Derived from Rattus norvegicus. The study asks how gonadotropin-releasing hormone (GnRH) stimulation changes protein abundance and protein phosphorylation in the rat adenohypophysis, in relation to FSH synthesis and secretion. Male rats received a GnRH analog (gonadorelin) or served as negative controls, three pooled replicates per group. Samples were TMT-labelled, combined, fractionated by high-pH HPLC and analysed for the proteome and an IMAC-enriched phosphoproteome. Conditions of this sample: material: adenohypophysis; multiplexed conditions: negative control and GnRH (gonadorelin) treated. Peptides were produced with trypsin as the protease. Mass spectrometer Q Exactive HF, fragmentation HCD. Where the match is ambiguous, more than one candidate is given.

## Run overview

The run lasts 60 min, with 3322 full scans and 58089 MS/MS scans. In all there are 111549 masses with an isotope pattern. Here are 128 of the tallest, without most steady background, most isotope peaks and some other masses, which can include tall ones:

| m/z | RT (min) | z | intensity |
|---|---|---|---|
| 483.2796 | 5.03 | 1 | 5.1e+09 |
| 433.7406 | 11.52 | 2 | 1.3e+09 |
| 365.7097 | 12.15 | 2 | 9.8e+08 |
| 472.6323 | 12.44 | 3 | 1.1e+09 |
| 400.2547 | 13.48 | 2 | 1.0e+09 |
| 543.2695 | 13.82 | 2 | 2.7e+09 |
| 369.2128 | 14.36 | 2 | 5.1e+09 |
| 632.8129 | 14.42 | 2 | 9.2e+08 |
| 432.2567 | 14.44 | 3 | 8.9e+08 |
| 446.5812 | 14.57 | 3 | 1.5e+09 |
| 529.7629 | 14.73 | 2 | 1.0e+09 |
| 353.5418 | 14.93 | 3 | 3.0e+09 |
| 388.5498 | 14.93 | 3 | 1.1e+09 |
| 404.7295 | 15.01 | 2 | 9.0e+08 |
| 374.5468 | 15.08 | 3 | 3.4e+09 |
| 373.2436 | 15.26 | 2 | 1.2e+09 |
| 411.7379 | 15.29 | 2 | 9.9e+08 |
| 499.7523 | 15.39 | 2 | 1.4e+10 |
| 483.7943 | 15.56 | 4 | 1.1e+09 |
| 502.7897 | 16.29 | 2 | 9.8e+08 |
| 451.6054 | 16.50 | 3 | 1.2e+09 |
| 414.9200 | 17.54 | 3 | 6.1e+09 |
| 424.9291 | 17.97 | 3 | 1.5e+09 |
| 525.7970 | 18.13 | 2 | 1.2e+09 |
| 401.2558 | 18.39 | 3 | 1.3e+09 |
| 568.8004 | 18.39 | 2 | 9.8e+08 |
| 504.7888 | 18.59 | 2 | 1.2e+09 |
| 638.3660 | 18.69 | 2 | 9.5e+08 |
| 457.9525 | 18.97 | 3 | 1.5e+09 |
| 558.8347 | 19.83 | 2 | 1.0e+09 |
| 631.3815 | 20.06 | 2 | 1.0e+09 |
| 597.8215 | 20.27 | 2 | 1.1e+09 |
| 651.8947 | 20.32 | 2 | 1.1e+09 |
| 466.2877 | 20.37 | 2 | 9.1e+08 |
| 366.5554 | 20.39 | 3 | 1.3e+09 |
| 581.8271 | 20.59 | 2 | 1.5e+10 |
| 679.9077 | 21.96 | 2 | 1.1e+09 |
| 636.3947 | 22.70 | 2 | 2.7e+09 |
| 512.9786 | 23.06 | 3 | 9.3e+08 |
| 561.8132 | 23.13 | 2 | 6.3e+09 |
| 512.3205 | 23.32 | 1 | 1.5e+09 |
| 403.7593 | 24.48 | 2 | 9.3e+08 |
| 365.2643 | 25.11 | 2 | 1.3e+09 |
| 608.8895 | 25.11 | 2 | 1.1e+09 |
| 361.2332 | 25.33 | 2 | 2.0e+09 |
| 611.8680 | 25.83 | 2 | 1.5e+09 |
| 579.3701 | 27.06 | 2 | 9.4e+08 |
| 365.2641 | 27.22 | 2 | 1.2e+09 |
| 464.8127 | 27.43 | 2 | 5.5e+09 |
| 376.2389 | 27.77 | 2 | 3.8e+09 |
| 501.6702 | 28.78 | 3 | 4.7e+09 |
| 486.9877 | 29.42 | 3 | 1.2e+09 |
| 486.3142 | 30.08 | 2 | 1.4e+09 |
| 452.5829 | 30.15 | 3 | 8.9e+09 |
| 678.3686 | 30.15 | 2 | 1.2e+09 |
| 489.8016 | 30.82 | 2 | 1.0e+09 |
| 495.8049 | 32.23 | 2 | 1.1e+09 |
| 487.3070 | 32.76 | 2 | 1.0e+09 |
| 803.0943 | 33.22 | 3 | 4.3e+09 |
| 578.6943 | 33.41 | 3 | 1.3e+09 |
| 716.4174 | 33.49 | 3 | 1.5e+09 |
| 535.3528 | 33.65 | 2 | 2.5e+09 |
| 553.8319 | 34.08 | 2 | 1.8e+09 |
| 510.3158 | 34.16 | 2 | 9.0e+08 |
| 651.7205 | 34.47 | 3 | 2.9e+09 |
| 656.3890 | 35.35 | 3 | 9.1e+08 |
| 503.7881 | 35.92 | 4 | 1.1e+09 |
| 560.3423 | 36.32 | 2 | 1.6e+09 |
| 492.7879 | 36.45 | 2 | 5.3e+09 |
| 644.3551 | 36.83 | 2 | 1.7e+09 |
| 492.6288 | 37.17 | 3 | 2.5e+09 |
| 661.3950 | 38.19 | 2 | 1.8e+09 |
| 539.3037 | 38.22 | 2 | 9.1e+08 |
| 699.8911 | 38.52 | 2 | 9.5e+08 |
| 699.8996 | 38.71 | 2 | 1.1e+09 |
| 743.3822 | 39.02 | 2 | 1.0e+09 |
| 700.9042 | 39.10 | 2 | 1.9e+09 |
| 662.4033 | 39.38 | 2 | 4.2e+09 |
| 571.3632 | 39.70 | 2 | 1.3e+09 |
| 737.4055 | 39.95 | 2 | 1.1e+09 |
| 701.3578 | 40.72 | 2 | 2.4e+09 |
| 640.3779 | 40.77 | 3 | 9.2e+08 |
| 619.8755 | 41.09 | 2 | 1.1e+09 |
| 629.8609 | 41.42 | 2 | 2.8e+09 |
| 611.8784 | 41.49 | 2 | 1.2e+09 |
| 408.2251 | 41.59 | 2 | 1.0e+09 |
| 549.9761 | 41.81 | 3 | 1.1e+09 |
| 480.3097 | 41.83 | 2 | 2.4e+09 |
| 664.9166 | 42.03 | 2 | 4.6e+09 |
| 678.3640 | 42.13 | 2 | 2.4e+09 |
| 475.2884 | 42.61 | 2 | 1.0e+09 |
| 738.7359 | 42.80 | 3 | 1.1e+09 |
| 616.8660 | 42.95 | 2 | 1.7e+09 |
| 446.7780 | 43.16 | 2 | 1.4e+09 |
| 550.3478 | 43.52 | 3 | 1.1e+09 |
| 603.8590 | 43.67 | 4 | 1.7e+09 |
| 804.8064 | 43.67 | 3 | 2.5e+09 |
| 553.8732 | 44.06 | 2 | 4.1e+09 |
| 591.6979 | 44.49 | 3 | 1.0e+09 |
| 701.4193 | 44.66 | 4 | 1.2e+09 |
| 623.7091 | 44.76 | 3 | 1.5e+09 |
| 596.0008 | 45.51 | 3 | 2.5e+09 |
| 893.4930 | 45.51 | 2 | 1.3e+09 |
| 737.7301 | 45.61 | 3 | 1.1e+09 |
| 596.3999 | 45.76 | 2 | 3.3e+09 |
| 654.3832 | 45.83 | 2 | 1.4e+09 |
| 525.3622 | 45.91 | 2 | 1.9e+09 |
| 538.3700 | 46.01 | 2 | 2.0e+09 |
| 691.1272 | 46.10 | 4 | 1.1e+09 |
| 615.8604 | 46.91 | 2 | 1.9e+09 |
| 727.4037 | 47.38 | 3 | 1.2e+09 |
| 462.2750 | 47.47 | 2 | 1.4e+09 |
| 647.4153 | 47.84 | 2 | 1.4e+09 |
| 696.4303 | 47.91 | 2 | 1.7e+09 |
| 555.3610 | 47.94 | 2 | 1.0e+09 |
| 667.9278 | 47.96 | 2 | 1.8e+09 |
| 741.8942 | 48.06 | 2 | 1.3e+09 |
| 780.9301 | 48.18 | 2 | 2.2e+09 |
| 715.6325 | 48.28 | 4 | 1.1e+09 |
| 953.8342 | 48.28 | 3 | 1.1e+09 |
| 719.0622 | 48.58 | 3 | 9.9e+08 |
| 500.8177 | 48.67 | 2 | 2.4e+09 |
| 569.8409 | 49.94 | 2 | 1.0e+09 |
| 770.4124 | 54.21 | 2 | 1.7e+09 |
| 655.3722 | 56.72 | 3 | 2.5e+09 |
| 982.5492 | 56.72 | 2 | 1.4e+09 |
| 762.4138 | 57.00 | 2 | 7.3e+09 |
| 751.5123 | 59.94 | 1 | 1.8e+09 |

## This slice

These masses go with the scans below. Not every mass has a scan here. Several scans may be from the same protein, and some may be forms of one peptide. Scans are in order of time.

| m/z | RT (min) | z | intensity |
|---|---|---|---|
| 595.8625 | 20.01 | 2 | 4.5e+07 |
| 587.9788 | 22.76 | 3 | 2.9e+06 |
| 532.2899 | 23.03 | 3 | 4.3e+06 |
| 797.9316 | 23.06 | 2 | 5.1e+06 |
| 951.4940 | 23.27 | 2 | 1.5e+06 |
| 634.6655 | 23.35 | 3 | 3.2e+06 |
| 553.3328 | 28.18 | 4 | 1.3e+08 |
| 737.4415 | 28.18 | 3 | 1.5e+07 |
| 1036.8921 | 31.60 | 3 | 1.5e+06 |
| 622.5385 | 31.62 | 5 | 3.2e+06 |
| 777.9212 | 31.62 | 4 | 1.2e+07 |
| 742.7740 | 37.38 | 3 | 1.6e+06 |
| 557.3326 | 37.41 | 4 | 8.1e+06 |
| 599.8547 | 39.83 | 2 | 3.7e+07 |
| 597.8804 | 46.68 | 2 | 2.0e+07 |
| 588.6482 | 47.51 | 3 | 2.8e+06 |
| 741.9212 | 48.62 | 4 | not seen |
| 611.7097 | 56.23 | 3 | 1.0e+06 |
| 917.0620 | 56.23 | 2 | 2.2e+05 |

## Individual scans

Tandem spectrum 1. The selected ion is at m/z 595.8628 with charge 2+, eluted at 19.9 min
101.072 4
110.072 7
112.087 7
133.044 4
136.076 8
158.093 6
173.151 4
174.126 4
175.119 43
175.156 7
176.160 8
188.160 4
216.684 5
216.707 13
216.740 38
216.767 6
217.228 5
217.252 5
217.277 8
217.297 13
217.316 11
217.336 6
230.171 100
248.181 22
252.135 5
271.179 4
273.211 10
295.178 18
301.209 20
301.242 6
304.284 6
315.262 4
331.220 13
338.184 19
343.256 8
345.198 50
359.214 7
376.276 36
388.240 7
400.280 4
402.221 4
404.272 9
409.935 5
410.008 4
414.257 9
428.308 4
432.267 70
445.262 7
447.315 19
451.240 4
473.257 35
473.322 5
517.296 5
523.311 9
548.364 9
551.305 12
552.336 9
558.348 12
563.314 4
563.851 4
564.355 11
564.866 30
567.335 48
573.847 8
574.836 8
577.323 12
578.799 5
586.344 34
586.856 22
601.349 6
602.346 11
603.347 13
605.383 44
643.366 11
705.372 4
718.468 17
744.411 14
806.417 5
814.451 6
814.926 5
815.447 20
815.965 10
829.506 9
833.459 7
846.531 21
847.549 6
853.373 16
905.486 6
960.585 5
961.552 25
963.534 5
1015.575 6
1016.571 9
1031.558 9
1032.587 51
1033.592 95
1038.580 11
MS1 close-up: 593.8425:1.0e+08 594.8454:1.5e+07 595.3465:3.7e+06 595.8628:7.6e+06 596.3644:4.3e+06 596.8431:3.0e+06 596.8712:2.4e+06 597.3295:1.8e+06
Peak identities:
imm(Q) 101.072
intact tag 230.171
b1 345.198
y1 376.276
a2 445.262
y2 447.315
b2 473.257
y3 548.364
a3 558.348
b3 586.344
precursor-H2O(2+) 586.856
y4 605.383
b4 643.366
y5 718.468
b5 744.411
b6 815.447
y6-NH3 829.506
y6 846.531
Top hit: (tmt)-DQLGTAK(tmt) - very high
Source protein: Cytoplasmic dynein 1 heavy chain 1 (Dync1h1, P38650)

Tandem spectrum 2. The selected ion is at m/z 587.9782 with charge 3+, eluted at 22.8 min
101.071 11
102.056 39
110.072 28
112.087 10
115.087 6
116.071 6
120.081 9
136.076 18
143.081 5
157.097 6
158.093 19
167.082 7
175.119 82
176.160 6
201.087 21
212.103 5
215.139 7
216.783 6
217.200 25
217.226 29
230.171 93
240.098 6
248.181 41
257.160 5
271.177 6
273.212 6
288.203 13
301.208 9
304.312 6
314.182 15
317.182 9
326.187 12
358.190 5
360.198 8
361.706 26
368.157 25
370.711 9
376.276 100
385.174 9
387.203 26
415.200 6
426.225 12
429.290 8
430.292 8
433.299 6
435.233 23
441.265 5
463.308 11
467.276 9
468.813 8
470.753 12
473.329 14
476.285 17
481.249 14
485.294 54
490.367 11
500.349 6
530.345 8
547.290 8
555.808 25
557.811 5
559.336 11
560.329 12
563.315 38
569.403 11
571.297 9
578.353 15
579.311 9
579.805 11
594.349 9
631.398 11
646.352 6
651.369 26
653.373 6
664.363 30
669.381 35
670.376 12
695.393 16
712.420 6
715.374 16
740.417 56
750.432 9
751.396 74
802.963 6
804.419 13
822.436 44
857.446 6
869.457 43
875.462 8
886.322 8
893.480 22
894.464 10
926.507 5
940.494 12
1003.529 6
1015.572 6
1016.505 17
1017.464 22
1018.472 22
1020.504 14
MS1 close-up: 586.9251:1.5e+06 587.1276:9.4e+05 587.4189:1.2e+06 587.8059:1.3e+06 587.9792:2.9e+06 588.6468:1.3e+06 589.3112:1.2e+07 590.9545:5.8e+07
Peak identities:
imm(E) 102.056
imm(R-NH3) 112.087
y1-NH3 158.093
y1 175.119
intact tag 230.171
y2-NH3 271.177
y2 288.203
PSAE internal 385.174
y4 476.285
b3 485.294
y5 563.315
y6-H2O 646.352
b5-H2O 651.369
y6 664.363
b5 669.381
a6 712.420
b6 740.417
y7 751.396
y8-H2O 804.419
y8 822.436
b7 869.457
y9-H2O 875.462
b8 940.494
Top hit: (tmt)-PGTPSAEAASTSSTLR - very high
Source protein: General transcription factor IIF subunit 1 (Gtf2f1, Q6AY96)

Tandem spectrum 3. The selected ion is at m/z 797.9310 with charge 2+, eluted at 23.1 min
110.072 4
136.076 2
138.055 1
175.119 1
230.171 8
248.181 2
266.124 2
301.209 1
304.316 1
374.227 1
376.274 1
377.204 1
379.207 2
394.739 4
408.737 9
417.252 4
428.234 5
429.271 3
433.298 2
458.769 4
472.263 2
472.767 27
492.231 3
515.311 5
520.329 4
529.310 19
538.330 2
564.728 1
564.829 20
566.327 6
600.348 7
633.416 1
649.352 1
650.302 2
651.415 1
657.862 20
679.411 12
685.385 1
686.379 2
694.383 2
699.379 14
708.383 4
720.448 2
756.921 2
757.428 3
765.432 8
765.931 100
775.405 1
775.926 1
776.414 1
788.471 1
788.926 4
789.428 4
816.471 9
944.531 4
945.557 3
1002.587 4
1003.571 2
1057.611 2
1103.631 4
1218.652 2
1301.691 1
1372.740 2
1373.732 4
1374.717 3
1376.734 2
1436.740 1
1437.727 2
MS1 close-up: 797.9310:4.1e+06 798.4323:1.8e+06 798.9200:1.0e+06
Peak identities:
intact tag 230.171
y1 376.274
b1 377.204
b2-CH4SO 428.234
y2 433.298
b2 492.231
y3 520.329
y4 633.416
b4 650.302
y5 720.448
precursor-CH4SO(2+) 765.931
precursor-H2O(2+) 788.926
precursor-NH3(2+) 789.428
y7 945.557
y8 1002.587
y9 1103.631
y10 1218.652
Top hit: (tmt)-M(ox)DTGPQSLSGK(tmt) - high
Source protein: General transcription factor IIF subunit 1 (Gtf2f1, Q6AY96)

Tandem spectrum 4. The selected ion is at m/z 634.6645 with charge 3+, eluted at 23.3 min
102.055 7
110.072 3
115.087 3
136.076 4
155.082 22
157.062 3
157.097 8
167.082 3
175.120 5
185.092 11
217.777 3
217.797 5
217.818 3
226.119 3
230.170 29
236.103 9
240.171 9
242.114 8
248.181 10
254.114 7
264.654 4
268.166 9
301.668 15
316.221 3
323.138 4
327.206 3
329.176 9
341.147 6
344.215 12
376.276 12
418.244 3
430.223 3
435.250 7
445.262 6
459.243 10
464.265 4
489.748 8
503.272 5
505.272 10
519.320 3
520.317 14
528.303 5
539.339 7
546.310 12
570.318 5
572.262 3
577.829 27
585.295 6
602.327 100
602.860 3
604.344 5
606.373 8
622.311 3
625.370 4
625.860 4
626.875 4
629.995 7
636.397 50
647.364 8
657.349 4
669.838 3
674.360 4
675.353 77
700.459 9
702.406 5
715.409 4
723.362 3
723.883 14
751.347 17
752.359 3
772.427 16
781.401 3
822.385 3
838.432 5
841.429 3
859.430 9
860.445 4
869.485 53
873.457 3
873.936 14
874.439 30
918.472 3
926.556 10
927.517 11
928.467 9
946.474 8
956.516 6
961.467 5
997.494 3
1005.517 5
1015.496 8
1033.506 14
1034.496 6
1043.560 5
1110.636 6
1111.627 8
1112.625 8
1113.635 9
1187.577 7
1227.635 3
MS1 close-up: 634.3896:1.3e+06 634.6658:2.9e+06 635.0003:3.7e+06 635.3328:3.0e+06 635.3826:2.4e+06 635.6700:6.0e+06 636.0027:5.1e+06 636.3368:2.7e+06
Peak identities:
imm(E) 102.055
PG internal 155.082
GV internal 157.097
PS-H2O internal 167.082
y1 175.120
PS internal 185.092
intact tag 230.170
SPG internal 242.114
PGI internal 268.166
y6(2+) 301.668
y4 418.244
y9(2+) 435.250
b2 445.262
y5 505.272
b3-H2O 528.303
b3 546.310
y6-NH3 585.295
y6 602.327
b4-H2O 657.349
y14-H2O(2+) 669.838
b4 675.353
y7 715.409
y8 772.427
b6-H2O 841.429
b6 859.430
y9 869.485
a7 918.472
b7-H2O 928.467
b7 946.474
y10 956.516
b8-H2O 1015.496
b8 1033.506
y11 1043.560
b10 1187.577
y13 1227.635
Top hit: (tmt)-SQTEPSSSPGIPSGVSR - very high
Source protein: 3-phosphoinositide-dependent protein kinase 1 (Pdpk1, O55173)

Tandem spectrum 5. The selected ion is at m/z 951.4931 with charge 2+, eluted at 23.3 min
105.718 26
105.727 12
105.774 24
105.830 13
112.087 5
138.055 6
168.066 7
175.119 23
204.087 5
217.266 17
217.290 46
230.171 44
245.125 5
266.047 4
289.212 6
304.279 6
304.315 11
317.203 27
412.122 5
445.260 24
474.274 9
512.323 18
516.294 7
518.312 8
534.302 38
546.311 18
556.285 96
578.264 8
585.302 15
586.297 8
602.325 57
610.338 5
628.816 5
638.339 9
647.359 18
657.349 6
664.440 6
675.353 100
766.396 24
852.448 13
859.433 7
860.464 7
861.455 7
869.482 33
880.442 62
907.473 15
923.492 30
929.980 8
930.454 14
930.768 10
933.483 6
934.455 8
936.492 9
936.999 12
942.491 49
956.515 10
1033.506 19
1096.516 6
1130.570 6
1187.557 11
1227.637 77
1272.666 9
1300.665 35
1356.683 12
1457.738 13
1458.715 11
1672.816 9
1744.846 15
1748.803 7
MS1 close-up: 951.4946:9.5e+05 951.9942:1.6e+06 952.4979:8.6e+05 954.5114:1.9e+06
Same neutral mass as scan 4, at another charge and at about the same time. The peaks in common include scan 4's b6, b8, b10, y1, y6, y9, y10 and y13.
Peak identities:
imm(R-NH3) 112.087
y1 175.119
intact tag 230.171
y2-NH3 245.125
a1 289.212
b1 317.203
b2 445.260
a3 518.312
b3 546.311
y6-NH3 585.302
y6 602.325
a4 647.359
b4-H2O 657.349
b4 675.353
y9-NH3 852.448
b6 859.433
y9 869.482
precursor-H2O(2+) 942.491
y10 956.515
b8 1033.506
b9 1130.570
b10 1187.557
y13 1227.637
a11 1272.666
b11 1300.665
y14 1356.683
y15 1457.738
Top hit: (tmt)-SQTEPSSSPGIPSGVSR - very high
Source protein: 3-phosphoinositide-dependent protein kinase 1 (Pdpk1, O55173)

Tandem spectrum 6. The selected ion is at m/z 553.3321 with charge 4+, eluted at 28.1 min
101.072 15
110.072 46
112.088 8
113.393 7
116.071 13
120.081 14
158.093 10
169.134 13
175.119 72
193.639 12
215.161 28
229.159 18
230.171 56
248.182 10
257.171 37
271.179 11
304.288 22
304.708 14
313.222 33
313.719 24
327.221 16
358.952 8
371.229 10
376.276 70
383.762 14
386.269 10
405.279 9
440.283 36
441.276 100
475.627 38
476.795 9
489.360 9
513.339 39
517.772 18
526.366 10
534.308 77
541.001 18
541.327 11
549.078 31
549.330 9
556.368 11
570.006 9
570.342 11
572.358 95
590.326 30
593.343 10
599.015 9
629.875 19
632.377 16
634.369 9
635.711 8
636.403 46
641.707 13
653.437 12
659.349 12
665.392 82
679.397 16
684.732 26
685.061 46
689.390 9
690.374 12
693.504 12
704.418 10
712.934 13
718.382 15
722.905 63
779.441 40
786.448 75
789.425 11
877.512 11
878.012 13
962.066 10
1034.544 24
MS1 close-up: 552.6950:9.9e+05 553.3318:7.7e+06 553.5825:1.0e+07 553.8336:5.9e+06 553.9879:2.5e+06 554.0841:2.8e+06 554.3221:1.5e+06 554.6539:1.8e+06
Peak identities:
imm(Q) 101.072
imm(R-NH3) 112.088
y1-NH3 158.093
y1 175.119
b1(2+) 193.639
b2(2+) 229.159
intact tag 230.171
y2-NH3 271.179
b4(2+) 327.221
b5(2+) 383.762
b1 386.269
b2-NH3 440.283
b6(2+) 441.276
b9(3+) 475.627
b7(2+) 476.795
a3 526.366
b8(2+) 534.308
b11(3+) 541.001
precursor-NH3(4+) 549.078
precursor-NH3(4+) 13C 549.330
b12(3+) 570.006
b12(3+) 13C 570.342
y8(2+) 572.358
y5 590.326
b13(3+) 599.015
y9(2+) 629.875
b4-NH3 636.403
b14(3+) 641.707
b4 653.437
y10(2+) 665.392
b15(3+) 679.397
y6 689.390
b9-NH3(2+) 704.418
b9(2+) 712.934
y11(2+) 722.905
y12(2+) 779.441
y7 786.448
y14(2+) 877.512
y14(2+) 13C 878.012
b14(2+) 962.066
Top hit: (tmt)-RAPVIDADK(tmt)PVSSQLR - very high
Source protein: Cytoplasmic dynein 1 heavy chain 1 (Dync1h1, P38650)

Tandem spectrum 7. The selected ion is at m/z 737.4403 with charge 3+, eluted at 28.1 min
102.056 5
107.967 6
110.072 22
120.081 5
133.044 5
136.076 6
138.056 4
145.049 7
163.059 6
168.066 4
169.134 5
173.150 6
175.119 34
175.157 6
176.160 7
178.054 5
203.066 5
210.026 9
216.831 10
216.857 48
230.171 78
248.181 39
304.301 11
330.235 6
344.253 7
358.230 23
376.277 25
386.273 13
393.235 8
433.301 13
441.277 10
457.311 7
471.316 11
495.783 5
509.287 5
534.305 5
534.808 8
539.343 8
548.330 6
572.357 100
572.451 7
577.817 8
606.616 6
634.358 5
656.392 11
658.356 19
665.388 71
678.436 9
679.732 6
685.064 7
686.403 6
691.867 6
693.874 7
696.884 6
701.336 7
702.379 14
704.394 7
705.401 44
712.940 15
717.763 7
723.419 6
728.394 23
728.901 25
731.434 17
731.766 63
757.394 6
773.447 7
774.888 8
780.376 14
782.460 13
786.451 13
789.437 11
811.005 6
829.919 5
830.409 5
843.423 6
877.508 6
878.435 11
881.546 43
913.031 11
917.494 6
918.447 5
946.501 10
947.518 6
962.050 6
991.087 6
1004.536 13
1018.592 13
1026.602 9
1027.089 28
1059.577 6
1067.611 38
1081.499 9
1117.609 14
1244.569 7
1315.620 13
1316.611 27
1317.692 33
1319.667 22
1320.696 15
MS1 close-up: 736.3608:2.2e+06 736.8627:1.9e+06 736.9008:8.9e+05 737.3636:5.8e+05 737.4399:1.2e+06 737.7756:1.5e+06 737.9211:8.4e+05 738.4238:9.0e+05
The same neutral mass as scan 6, in a different charge state and at about the same time. Shared peaks include that scan's b8(2+), b9(2+), b14(2+), y1, y7, y8(2+), y10(2+) and y14(2+).
Peak identities:
y1 175.119
intact tag 230.171
b1 386.273
b6(2+) 441.277
b2 457.311
b8(2+) 534.305
y8(2+) 572.357
y10-H2O(2+) 656.392
y10(2+) 665.388
b9(2+) 712.940
precursor-H2O(3+) 731.434
precursor-NH3(3+) 731.766
y7 786.451
b11(2+) 811.005
y14(2+) 877.508
b6 881.546
y15(2+) 913.031
b14(2+) 962.050
b15(2+) 1018.592
b8 1067.611
Top hit: (tmt)-RAPVIDADK(tmt)PVSSQLR - very high
Source protein: Cytoplasmic dynein 1 heavy chain 1 (Dync1h1, P38650)

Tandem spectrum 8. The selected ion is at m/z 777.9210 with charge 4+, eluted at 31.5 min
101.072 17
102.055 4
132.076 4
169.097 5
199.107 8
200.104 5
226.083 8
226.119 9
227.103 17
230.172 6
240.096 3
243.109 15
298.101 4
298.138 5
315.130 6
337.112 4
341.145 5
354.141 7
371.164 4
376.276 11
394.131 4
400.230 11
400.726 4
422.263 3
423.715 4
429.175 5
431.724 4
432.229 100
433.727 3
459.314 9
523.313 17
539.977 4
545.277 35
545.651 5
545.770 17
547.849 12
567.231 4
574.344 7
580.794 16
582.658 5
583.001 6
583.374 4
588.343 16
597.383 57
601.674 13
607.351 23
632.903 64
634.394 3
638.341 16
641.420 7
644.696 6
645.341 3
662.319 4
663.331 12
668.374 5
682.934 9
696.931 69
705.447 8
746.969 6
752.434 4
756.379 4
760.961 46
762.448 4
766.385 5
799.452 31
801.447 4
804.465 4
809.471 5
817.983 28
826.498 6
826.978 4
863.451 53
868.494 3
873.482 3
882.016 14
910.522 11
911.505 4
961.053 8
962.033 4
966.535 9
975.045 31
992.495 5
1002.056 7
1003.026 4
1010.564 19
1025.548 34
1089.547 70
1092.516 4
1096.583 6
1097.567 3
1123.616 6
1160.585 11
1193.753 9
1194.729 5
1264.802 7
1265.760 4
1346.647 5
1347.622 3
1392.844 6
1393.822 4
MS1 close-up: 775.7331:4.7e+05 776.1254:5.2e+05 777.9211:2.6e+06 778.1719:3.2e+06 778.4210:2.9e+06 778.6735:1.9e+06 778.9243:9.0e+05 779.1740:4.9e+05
Peak identities:
imm(Q) 101.072
imm(E) 102.055
AP internal 169.097
PE-CO internal 199.107
AQ internal 200.104
PQ internal 226.119
PE internal 227.103
intact tag 230.172
QN internal 243.109
EAP internal 298.138
QGE internal 315.130
PQD internal 341.145
y1 376.276
y5-CH4SO(2+) 400.230
y5-NH3(2+) 423.715
NQGE internal 429.175
y5(2+) 432.229
y2-CH4SO 459.314
y2 523.313
y7(2+) 545.277
b8(2+) 547.849
y3-CH4SO 574.344
y8(2+) 580.794
b9(2+) 597.383
b10(2+) 632.903
y3 638.341
b11(2+) 696.931
b12(2+) 760.961
y5-CH4SO 799.452
b13-NH3(2+) 809.471
b13(2+) 817.983
y5 863.451
b14(2+) 882.016
b15(2+) 910.522
b16-NH3(2+) 966.535
b16(2+) 975.045
y6 992.495
b17-NH3(2+) 1002.056
b17(2+) 1010.564
y7-CH4SO 1025.548
y7 1089.547
y8-CH4SO 1096.583
b19(2+) 1123.616
y8 1160.585
b9 1193.753
b10 1264.802
y10 1346.647
b11 1392.844
Top hit: (tmt)-VLRPQVTAVAQQNQGEAPEPQDM(ox)K(tmt) - very high
Source protein: Cytoplasmic dynein 1 heavy chain 1 (Dync1h1, P38650)

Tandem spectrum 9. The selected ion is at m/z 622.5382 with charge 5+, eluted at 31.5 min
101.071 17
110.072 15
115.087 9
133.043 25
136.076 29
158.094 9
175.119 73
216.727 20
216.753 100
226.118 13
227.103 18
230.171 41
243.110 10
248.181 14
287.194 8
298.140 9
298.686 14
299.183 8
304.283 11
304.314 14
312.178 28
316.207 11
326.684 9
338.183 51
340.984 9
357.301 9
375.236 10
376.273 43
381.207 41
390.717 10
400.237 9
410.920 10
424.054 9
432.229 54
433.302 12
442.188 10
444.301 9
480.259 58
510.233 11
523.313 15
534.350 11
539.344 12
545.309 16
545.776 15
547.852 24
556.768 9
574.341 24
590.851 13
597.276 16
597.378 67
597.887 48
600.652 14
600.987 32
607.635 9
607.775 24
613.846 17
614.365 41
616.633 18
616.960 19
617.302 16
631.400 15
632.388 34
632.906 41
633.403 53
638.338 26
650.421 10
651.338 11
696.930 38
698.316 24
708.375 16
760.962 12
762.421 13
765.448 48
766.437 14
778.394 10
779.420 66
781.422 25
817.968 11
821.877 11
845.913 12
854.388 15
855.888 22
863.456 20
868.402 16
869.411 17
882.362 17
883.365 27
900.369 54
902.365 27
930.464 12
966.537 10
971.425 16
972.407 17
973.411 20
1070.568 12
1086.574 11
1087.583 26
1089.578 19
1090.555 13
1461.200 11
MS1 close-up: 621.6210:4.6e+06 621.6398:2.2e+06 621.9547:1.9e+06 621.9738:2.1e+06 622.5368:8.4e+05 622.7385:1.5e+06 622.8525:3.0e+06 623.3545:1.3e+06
Same neutral mass as scan 8, at another charge and at about the same time. Shared peaks include that scan's b11(2+), b12(2+), b13(2+), y1, y2, y3, y5 and y5(2+).
Peak identities:
imm(Q) 101.071
intact tag 230.171
y1 376.273
y5(2+) 432.229
y2 523.313
b8-NH3(2+) 539.344
b8(2+) 547.852
y3-CH4SO 574.341
b9(2+) 597.378
b10(2+) 632.906
b10(2+) 13C 633.403
y3 638.338
b11(2+) 696.930
b12(2+) 760.962
b13(2+) 817.968
y5 863.456
b16-NH3(2+) 966.537
Top hit: (tmt)-VLRPQVTAVAQQNQGEAPEPQDM(ox)K(tmt) - high
Source protein: Cytoplasmic dynein 1 heavy chain 1 (Dync1h1, P38650)

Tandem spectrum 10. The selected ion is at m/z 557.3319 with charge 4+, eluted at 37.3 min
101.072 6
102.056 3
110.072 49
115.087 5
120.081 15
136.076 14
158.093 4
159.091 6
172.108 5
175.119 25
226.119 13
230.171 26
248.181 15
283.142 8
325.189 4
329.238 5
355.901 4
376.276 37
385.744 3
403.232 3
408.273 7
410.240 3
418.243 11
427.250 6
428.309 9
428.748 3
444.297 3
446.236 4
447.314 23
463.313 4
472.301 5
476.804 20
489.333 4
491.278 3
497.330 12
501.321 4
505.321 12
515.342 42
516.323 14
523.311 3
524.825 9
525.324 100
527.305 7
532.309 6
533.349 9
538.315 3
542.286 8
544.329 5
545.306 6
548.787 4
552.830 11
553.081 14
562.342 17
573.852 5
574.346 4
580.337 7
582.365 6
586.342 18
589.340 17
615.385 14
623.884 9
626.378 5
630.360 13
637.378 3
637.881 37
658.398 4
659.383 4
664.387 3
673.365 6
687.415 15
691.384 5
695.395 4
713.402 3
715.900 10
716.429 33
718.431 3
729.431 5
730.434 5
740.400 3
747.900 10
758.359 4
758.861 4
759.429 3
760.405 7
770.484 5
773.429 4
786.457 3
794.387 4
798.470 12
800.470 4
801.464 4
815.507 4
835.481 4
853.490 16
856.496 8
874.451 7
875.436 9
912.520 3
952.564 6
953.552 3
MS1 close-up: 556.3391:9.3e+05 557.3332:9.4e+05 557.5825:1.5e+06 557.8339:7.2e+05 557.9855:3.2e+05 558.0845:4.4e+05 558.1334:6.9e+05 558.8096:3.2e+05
Peak identities:
imm(Q) 101.072
imm(E) 102.056
imm(H) 110.072
imm(F) 120.081
y1-NH3 158.093
y1 175.119
PQ internal 226.119
intact tag 230.171
PQV internal 325.189
y3 403.232
y7-H2O(2+) 418.243
y7(2+) 427.250
b5(2+) 525.324
precursor-H2O(4+) 552.830
precursor-NH3(4+) 553.081
b6(2+) 573.852
y10-H2O(2+) 580.337
y10(2+) 589.340
y5 615.385
b7(2+) 637.881
b8(2+) 687.415
y6 716.429
y7-H2O 835.481
y7 853.490
y8 952.564
Top hit: (tmt)-K(tmt)FLSDPQVHTVLVER - very high
Source protein: Cytoplasmic dynein 1 heavy chain 1 (Dync1h1, P38650)

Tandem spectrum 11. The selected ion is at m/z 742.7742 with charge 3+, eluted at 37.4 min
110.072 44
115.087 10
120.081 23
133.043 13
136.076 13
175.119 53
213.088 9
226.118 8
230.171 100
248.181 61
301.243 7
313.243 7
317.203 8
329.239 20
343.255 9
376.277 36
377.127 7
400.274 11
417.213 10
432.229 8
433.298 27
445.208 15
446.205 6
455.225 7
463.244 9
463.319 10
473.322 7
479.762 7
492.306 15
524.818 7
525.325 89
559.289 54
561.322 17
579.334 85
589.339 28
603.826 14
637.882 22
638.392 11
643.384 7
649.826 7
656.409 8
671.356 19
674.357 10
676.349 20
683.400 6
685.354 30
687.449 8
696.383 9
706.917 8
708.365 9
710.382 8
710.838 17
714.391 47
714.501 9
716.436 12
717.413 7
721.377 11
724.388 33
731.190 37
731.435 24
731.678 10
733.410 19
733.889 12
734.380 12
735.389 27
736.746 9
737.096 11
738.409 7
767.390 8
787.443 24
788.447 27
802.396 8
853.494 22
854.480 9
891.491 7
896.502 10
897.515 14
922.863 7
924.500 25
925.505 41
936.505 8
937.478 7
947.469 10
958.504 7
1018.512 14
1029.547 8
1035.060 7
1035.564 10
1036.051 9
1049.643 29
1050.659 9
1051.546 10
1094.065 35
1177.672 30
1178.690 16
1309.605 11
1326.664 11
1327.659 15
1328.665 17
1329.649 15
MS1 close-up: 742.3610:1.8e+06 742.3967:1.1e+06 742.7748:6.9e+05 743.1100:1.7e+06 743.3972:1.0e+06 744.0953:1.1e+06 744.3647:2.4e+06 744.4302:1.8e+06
The same neutral mass as scan 10, at another charge and at about the same time. The peaks in common include scan 10's b5(2+), b7(2+), y1, y6, y7 and y10(2+).
Peak identities:
imm(H) 110.072
imm(F) 120.081
y1 175.119
intact tag 230.171
b5(2+) 525.325
y10(2+) 589.339
b7(2+) 637.882
y6 716.436
precursor-NH3(3+) 737.096
y7 853.494
b5 1049.643
y10 1177.672
Top hit: (tmt)-K(tmt)FLSDPQVHTVLVER - high
Source protein: Cytoplasmic dynein 1 heavy chain 1 (Dync1h1, P38650)

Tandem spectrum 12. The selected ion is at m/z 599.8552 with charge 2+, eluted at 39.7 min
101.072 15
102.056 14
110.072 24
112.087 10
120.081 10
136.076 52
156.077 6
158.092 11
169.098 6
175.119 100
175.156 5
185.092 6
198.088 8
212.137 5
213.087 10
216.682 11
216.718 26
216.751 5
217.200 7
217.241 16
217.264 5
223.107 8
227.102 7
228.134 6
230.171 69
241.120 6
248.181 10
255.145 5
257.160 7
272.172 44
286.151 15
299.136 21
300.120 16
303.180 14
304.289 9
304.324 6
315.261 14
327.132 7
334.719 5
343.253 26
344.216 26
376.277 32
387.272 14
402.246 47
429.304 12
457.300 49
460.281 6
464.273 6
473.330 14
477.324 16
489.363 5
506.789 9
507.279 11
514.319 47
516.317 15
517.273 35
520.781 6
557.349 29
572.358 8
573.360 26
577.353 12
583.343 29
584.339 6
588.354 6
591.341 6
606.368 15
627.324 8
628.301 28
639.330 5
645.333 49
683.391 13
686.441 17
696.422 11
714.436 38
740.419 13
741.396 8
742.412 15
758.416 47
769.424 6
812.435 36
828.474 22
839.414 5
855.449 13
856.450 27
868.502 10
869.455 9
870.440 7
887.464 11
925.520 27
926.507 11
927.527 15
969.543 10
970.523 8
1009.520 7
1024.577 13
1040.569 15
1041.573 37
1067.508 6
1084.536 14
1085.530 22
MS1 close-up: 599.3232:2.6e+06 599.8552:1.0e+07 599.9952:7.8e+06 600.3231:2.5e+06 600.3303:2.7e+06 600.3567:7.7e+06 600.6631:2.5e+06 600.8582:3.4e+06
Peak identities:
imm(E) 102.056
imm(R-NH3) 112.087
y1-NH3 158.092
y1 175.119
intact tag 230.171
y2-NH3 257.160
a1 315.261
b1 343.253
y3 387.272
a2 429.304
b2 457.300
y4 516.317
precursor-NH3(2+) 591.341
b4 683.391
y6 742.412
b5 812.435
y7-NH3 839.414
y7 856.450
b6 925.520
b7 1024.577
Top hit: (tmt)-LNPEELVR - very high
Source protein: Kinesin light chain 3 (Klc3, Q68G30)
Apparently also in the isolation window: (tmt)-YALYDATYETK(tmt)/3 at m/z 599.33, with y1 376.277, b2 464.273, y2 477.324, b3 577.353, y3 606.368, b4 740.419, b5 855.449

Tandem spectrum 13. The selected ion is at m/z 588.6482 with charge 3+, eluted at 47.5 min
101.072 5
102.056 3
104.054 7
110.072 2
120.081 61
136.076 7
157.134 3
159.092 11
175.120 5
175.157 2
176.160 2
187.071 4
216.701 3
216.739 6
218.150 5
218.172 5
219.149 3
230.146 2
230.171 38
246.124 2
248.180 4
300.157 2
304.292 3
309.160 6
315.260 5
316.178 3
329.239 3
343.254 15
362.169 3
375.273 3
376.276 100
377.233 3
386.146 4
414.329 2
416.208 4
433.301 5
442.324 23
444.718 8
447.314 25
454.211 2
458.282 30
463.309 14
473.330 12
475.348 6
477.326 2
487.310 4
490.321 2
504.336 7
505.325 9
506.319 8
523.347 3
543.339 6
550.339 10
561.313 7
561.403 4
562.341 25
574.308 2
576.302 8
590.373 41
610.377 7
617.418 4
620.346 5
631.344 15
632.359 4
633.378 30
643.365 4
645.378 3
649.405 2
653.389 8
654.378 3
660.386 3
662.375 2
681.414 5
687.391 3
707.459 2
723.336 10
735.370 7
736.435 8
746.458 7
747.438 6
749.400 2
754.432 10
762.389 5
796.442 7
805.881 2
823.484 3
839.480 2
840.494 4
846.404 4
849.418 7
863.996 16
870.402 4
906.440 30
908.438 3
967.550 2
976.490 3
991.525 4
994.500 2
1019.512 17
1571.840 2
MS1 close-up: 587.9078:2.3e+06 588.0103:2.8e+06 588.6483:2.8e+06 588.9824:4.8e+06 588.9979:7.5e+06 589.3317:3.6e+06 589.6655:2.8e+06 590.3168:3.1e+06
Peak identities:
imm(Q) 101.072
imm(E) 102.056
imm(F) 120.081
imm(Y) 136.076
intact tag 230.171
a1 315.260
b1 343.254
y1 376.276
y2-H2O 487.310
y2 505.325
b2 506.319
y3 620.346
b3 653.389
y4 735.370
b4-H2O 736.435
b4 754.432
y5-NH3 846.404
Top hit: (tmt)-LYFTFQDDEK(tmt) - very high
Source protein: 3-phosphoinositide-dependent protein kinase 1 (Pdpk1, O55173)

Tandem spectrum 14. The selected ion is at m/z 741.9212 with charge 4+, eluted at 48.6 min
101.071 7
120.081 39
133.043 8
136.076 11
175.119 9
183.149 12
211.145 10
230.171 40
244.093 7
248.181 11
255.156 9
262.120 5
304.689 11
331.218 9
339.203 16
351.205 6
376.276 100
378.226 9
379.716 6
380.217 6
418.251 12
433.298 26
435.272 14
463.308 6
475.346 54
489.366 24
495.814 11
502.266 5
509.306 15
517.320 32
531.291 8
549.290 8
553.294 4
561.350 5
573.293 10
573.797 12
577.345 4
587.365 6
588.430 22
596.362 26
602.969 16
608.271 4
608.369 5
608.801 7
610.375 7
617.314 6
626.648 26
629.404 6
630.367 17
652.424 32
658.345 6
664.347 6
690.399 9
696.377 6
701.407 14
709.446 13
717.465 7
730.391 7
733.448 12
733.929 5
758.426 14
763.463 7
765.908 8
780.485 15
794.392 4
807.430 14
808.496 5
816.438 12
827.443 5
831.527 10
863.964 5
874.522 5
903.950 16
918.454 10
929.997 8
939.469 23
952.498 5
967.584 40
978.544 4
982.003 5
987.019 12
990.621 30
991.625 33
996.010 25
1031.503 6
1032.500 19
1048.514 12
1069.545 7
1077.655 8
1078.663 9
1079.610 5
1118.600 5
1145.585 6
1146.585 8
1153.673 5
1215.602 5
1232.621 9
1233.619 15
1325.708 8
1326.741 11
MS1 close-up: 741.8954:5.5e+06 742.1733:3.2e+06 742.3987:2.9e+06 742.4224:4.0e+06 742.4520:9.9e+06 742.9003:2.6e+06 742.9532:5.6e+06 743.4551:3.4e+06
Peak identities:
imm(Q) 101.071
imm(Y) 136.076
intact tag 230.171
a1 331.218
PAVA internal 339.203
y1 376.276
y2 433.298
y3 596.362
b4 701.407
y4 709.446
b12(2+) 730.391
b5 758.426
b13(2+) 765.908
b14-H2O(2+) 807.430
b14(2+) 816.438
b15-H2O(2+) 863.964
b16(2+) 929.997
b17(2+) 987.019
Top hit: (tmt)-EQTLGPEHPAVAATLNNLAVLYGK(tmt) - high
Source protein: Kinesin light chain 3 (Klc3, Q68G30)
Apparently also in the isolation window: (tmt)-ALTDAGC(cam)NLSPLQYIK(tmt)/3 at m/z 741.42, with b4 630.367, y3 652.424, y4 780.485, b7 918.454, y6 990.621, b8 1032.500, y7 1077.655, b9 1145.585, b10 1232.621

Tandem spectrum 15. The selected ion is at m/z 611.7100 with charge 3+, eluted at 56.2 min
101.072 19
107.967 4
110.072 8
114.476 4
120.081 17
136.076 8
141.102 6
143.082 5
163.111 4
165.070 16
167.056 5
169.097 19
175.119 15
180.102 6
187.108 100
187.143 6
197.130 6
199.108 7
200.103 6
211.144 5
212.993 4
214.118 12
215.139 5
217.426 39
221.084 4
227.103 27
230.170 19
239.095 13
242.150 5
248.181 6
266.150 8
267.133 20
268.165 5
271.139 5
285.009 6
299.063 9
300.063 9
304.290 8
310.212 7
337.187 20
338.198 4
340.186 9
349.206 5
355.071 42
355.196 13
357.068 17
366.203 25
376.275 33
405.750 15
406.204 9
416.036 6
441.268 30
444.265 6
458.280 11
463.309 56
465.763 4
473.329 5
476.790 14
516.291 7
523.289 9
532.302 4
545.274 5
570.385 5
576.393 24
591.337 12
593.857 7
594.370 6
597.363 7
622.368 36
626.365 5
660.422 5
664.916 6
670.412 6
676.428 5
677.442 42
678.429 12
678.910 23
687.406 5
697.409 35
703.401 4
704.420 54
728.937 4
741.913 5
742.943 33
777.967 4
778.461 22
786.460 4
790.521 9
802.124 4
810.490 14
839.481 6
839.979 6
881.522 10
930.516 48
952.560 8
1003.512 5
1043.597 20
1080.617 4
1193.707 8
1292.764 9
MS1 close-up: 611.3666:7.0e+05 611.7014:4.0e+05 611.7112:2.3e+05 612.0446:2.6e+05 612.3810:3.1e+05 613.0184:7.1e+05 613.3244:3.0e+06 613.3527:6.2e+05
Peak identities:
imm(F) 120.081
intact tag 230.170
LPE internal 340.186
y1 376.275
b2 444.265
y2 463.309
y3 576.393
b3 591.337
y4-NH3 660.422
a4 676.428
y4 677.442
b4 704.420
y5 790.521
b6 930.516
b7 1043.597
Top hit: (tmt)-VN(deam)FLPEIITLSK(tmt) - very high
Source protein: Cytoplasmic dynein 1 heavy chain 1 (Dync1h1, P38650)

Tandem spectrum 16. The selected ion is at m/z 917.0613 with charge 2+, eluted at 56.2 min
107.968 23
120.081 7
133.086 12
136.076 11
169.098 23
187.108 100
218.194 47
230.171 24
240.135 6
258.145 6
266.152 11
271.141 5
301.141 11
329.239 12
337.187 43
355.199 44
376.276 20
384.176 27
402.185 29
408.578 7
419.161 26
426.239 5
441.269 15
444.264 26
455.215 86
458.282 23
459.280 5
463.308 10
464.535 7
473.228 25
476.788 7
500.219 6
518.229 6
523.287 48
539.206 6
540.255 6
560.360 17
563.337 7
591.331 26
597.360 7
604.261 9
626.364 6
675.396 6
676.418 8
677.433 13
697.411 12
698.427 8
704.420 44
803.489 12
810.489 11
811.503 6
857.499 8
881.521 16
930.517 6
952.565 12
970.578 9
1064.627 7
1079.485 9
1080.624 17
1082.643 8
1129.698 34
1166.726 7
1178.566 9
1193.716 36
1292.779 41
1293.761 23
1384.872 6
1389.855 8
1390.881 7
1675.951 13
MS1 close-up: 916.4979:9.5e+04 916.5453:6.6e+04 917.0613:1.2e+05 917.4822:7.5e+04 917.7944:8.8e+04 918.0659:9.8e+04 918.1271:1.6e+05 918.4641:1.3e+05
The same neutral mass as scan 15, at another charge and at about the same time. The peaks in common include scan 15's b2, b3, b4, b6, y1, y2 and y4.
Peak identities:
imm(F) 120.081
intact tag 230.171
b1 329.239
y1 376.276
b2 444.264
y2 463.308
a3 563.337
b3 591.331
a4 676.418
y4 677.433
b4 704.420
b6 930.517
y8 1129.698
y10 1389.855
Top hit: (tmt)-VN(deam)FLPEIITLSK(tmt) - very high
Source protein: Cytoplasmic dynein 1 heavy chain 1 (Dync1h1, P38650)

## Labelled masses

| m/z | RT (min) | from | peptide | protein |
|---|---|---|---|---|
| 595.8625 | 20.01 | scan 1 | (tmt)-DQLGTAK(tmt) | Dync1h1 |
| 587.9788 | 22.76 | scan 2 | (tmt)-PGTPSAEAASTSSTLR | Gtf2f1 |
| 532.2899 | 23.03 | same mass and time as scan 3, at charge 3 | (tmt)-M(ox)DTGPQSLSGK(tmt) | Gtf2f1 |
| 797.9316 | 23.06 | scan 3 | (tmt)-M(ox)DTGPQSLSGK(tmt) | Gtf2f1 |
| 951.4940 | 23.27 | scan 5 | (tmt)-SQTEPSSSPGIPSGVSR | Pdpk1 |
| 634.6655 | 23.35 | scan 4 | (tmt)-SQTEPSSSPGIPSGVSR | Pdpk1 |
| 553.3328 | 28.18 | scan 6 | (tmt)-RAPVIDADK(tmt)PVSSQLR | Dync1h1 |
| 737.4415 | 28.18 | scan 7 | (tmt)-RAPVIDADK(tmt)PVSSQLR | Dync1h1 |
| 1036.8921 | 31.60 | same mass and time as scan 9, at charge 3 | (tmt)-VLRPQVTAVAQQNQGEAPEPQDM(ox)K(tmt) | Dync1h1 |
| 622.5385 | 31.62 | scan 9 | (tmt)-VLRPQVTAVAQQNQGEAPEPQDM(ox)K(tmt) | Dync1h1 |
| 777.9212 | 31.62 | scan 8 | (tmt)-VLRPQVTAVAQQNQGEAPEPQDM(ox)K(tmt) | Dync1h1 |
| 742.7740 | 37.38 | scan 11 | (tmt)-K(tmt)FLSDPQVHTVLVER | Dync1h1 |
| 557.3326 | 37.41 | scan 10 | (tmt)-K(tmt)FLSDPQVHTVLVER | Dync1h1 |
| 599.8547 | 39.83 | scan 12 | (tmt)-LNPEELVR | Klc3 |
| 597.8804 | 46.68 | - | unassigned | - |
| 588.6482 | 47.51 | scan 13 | (tmt)-LYFTFQDDEK(tmt) | Pdpk1 |
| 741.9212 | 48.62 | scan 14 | (tmt)-EQTLGPEHPAVAATLNNLAVLYGK(tmt) | Klc3 |
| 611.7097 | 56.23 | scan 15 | (tmt)-VN(deam)FLPEIITLSK(tmt) | Dync1h1 |
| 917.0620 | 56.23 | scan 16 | (tmt)-VN(deam)FLPEIITLSK(tmt) | Dync1h1 |

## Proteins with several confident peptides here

- Scans 1, 6, 7, 8, 9, 10, 11, 15 and 16: 5 peptides of Cytoplasmic dynein 1 heavy chain 1 (Dync1h1, P38650). These scans cover residues 65-79, 119-134, 481-504, 568-574 and 735-746 of its 4644 residues.
- Scans 2 and 3: 2 peptides of General transcription factor IIF subunit 1 (Gtf2f1, Q6AY96). These scans cover residues 387-402 and 425-435 of its 508 residues.
- Scans 4, 5 and 13: 2 peptides of 3-phosphoinositide-dependent protein kinase 1 (Pdpk1, O55173). These scans cover residues 31-47 and 148-157 of its 559 residues.
- Scans 12 and 14: 2 peptides of Kinesin light chain 3 (Klc3, Q68G30). These scans cover residues 18-25 and 280-303 of its 505 residues.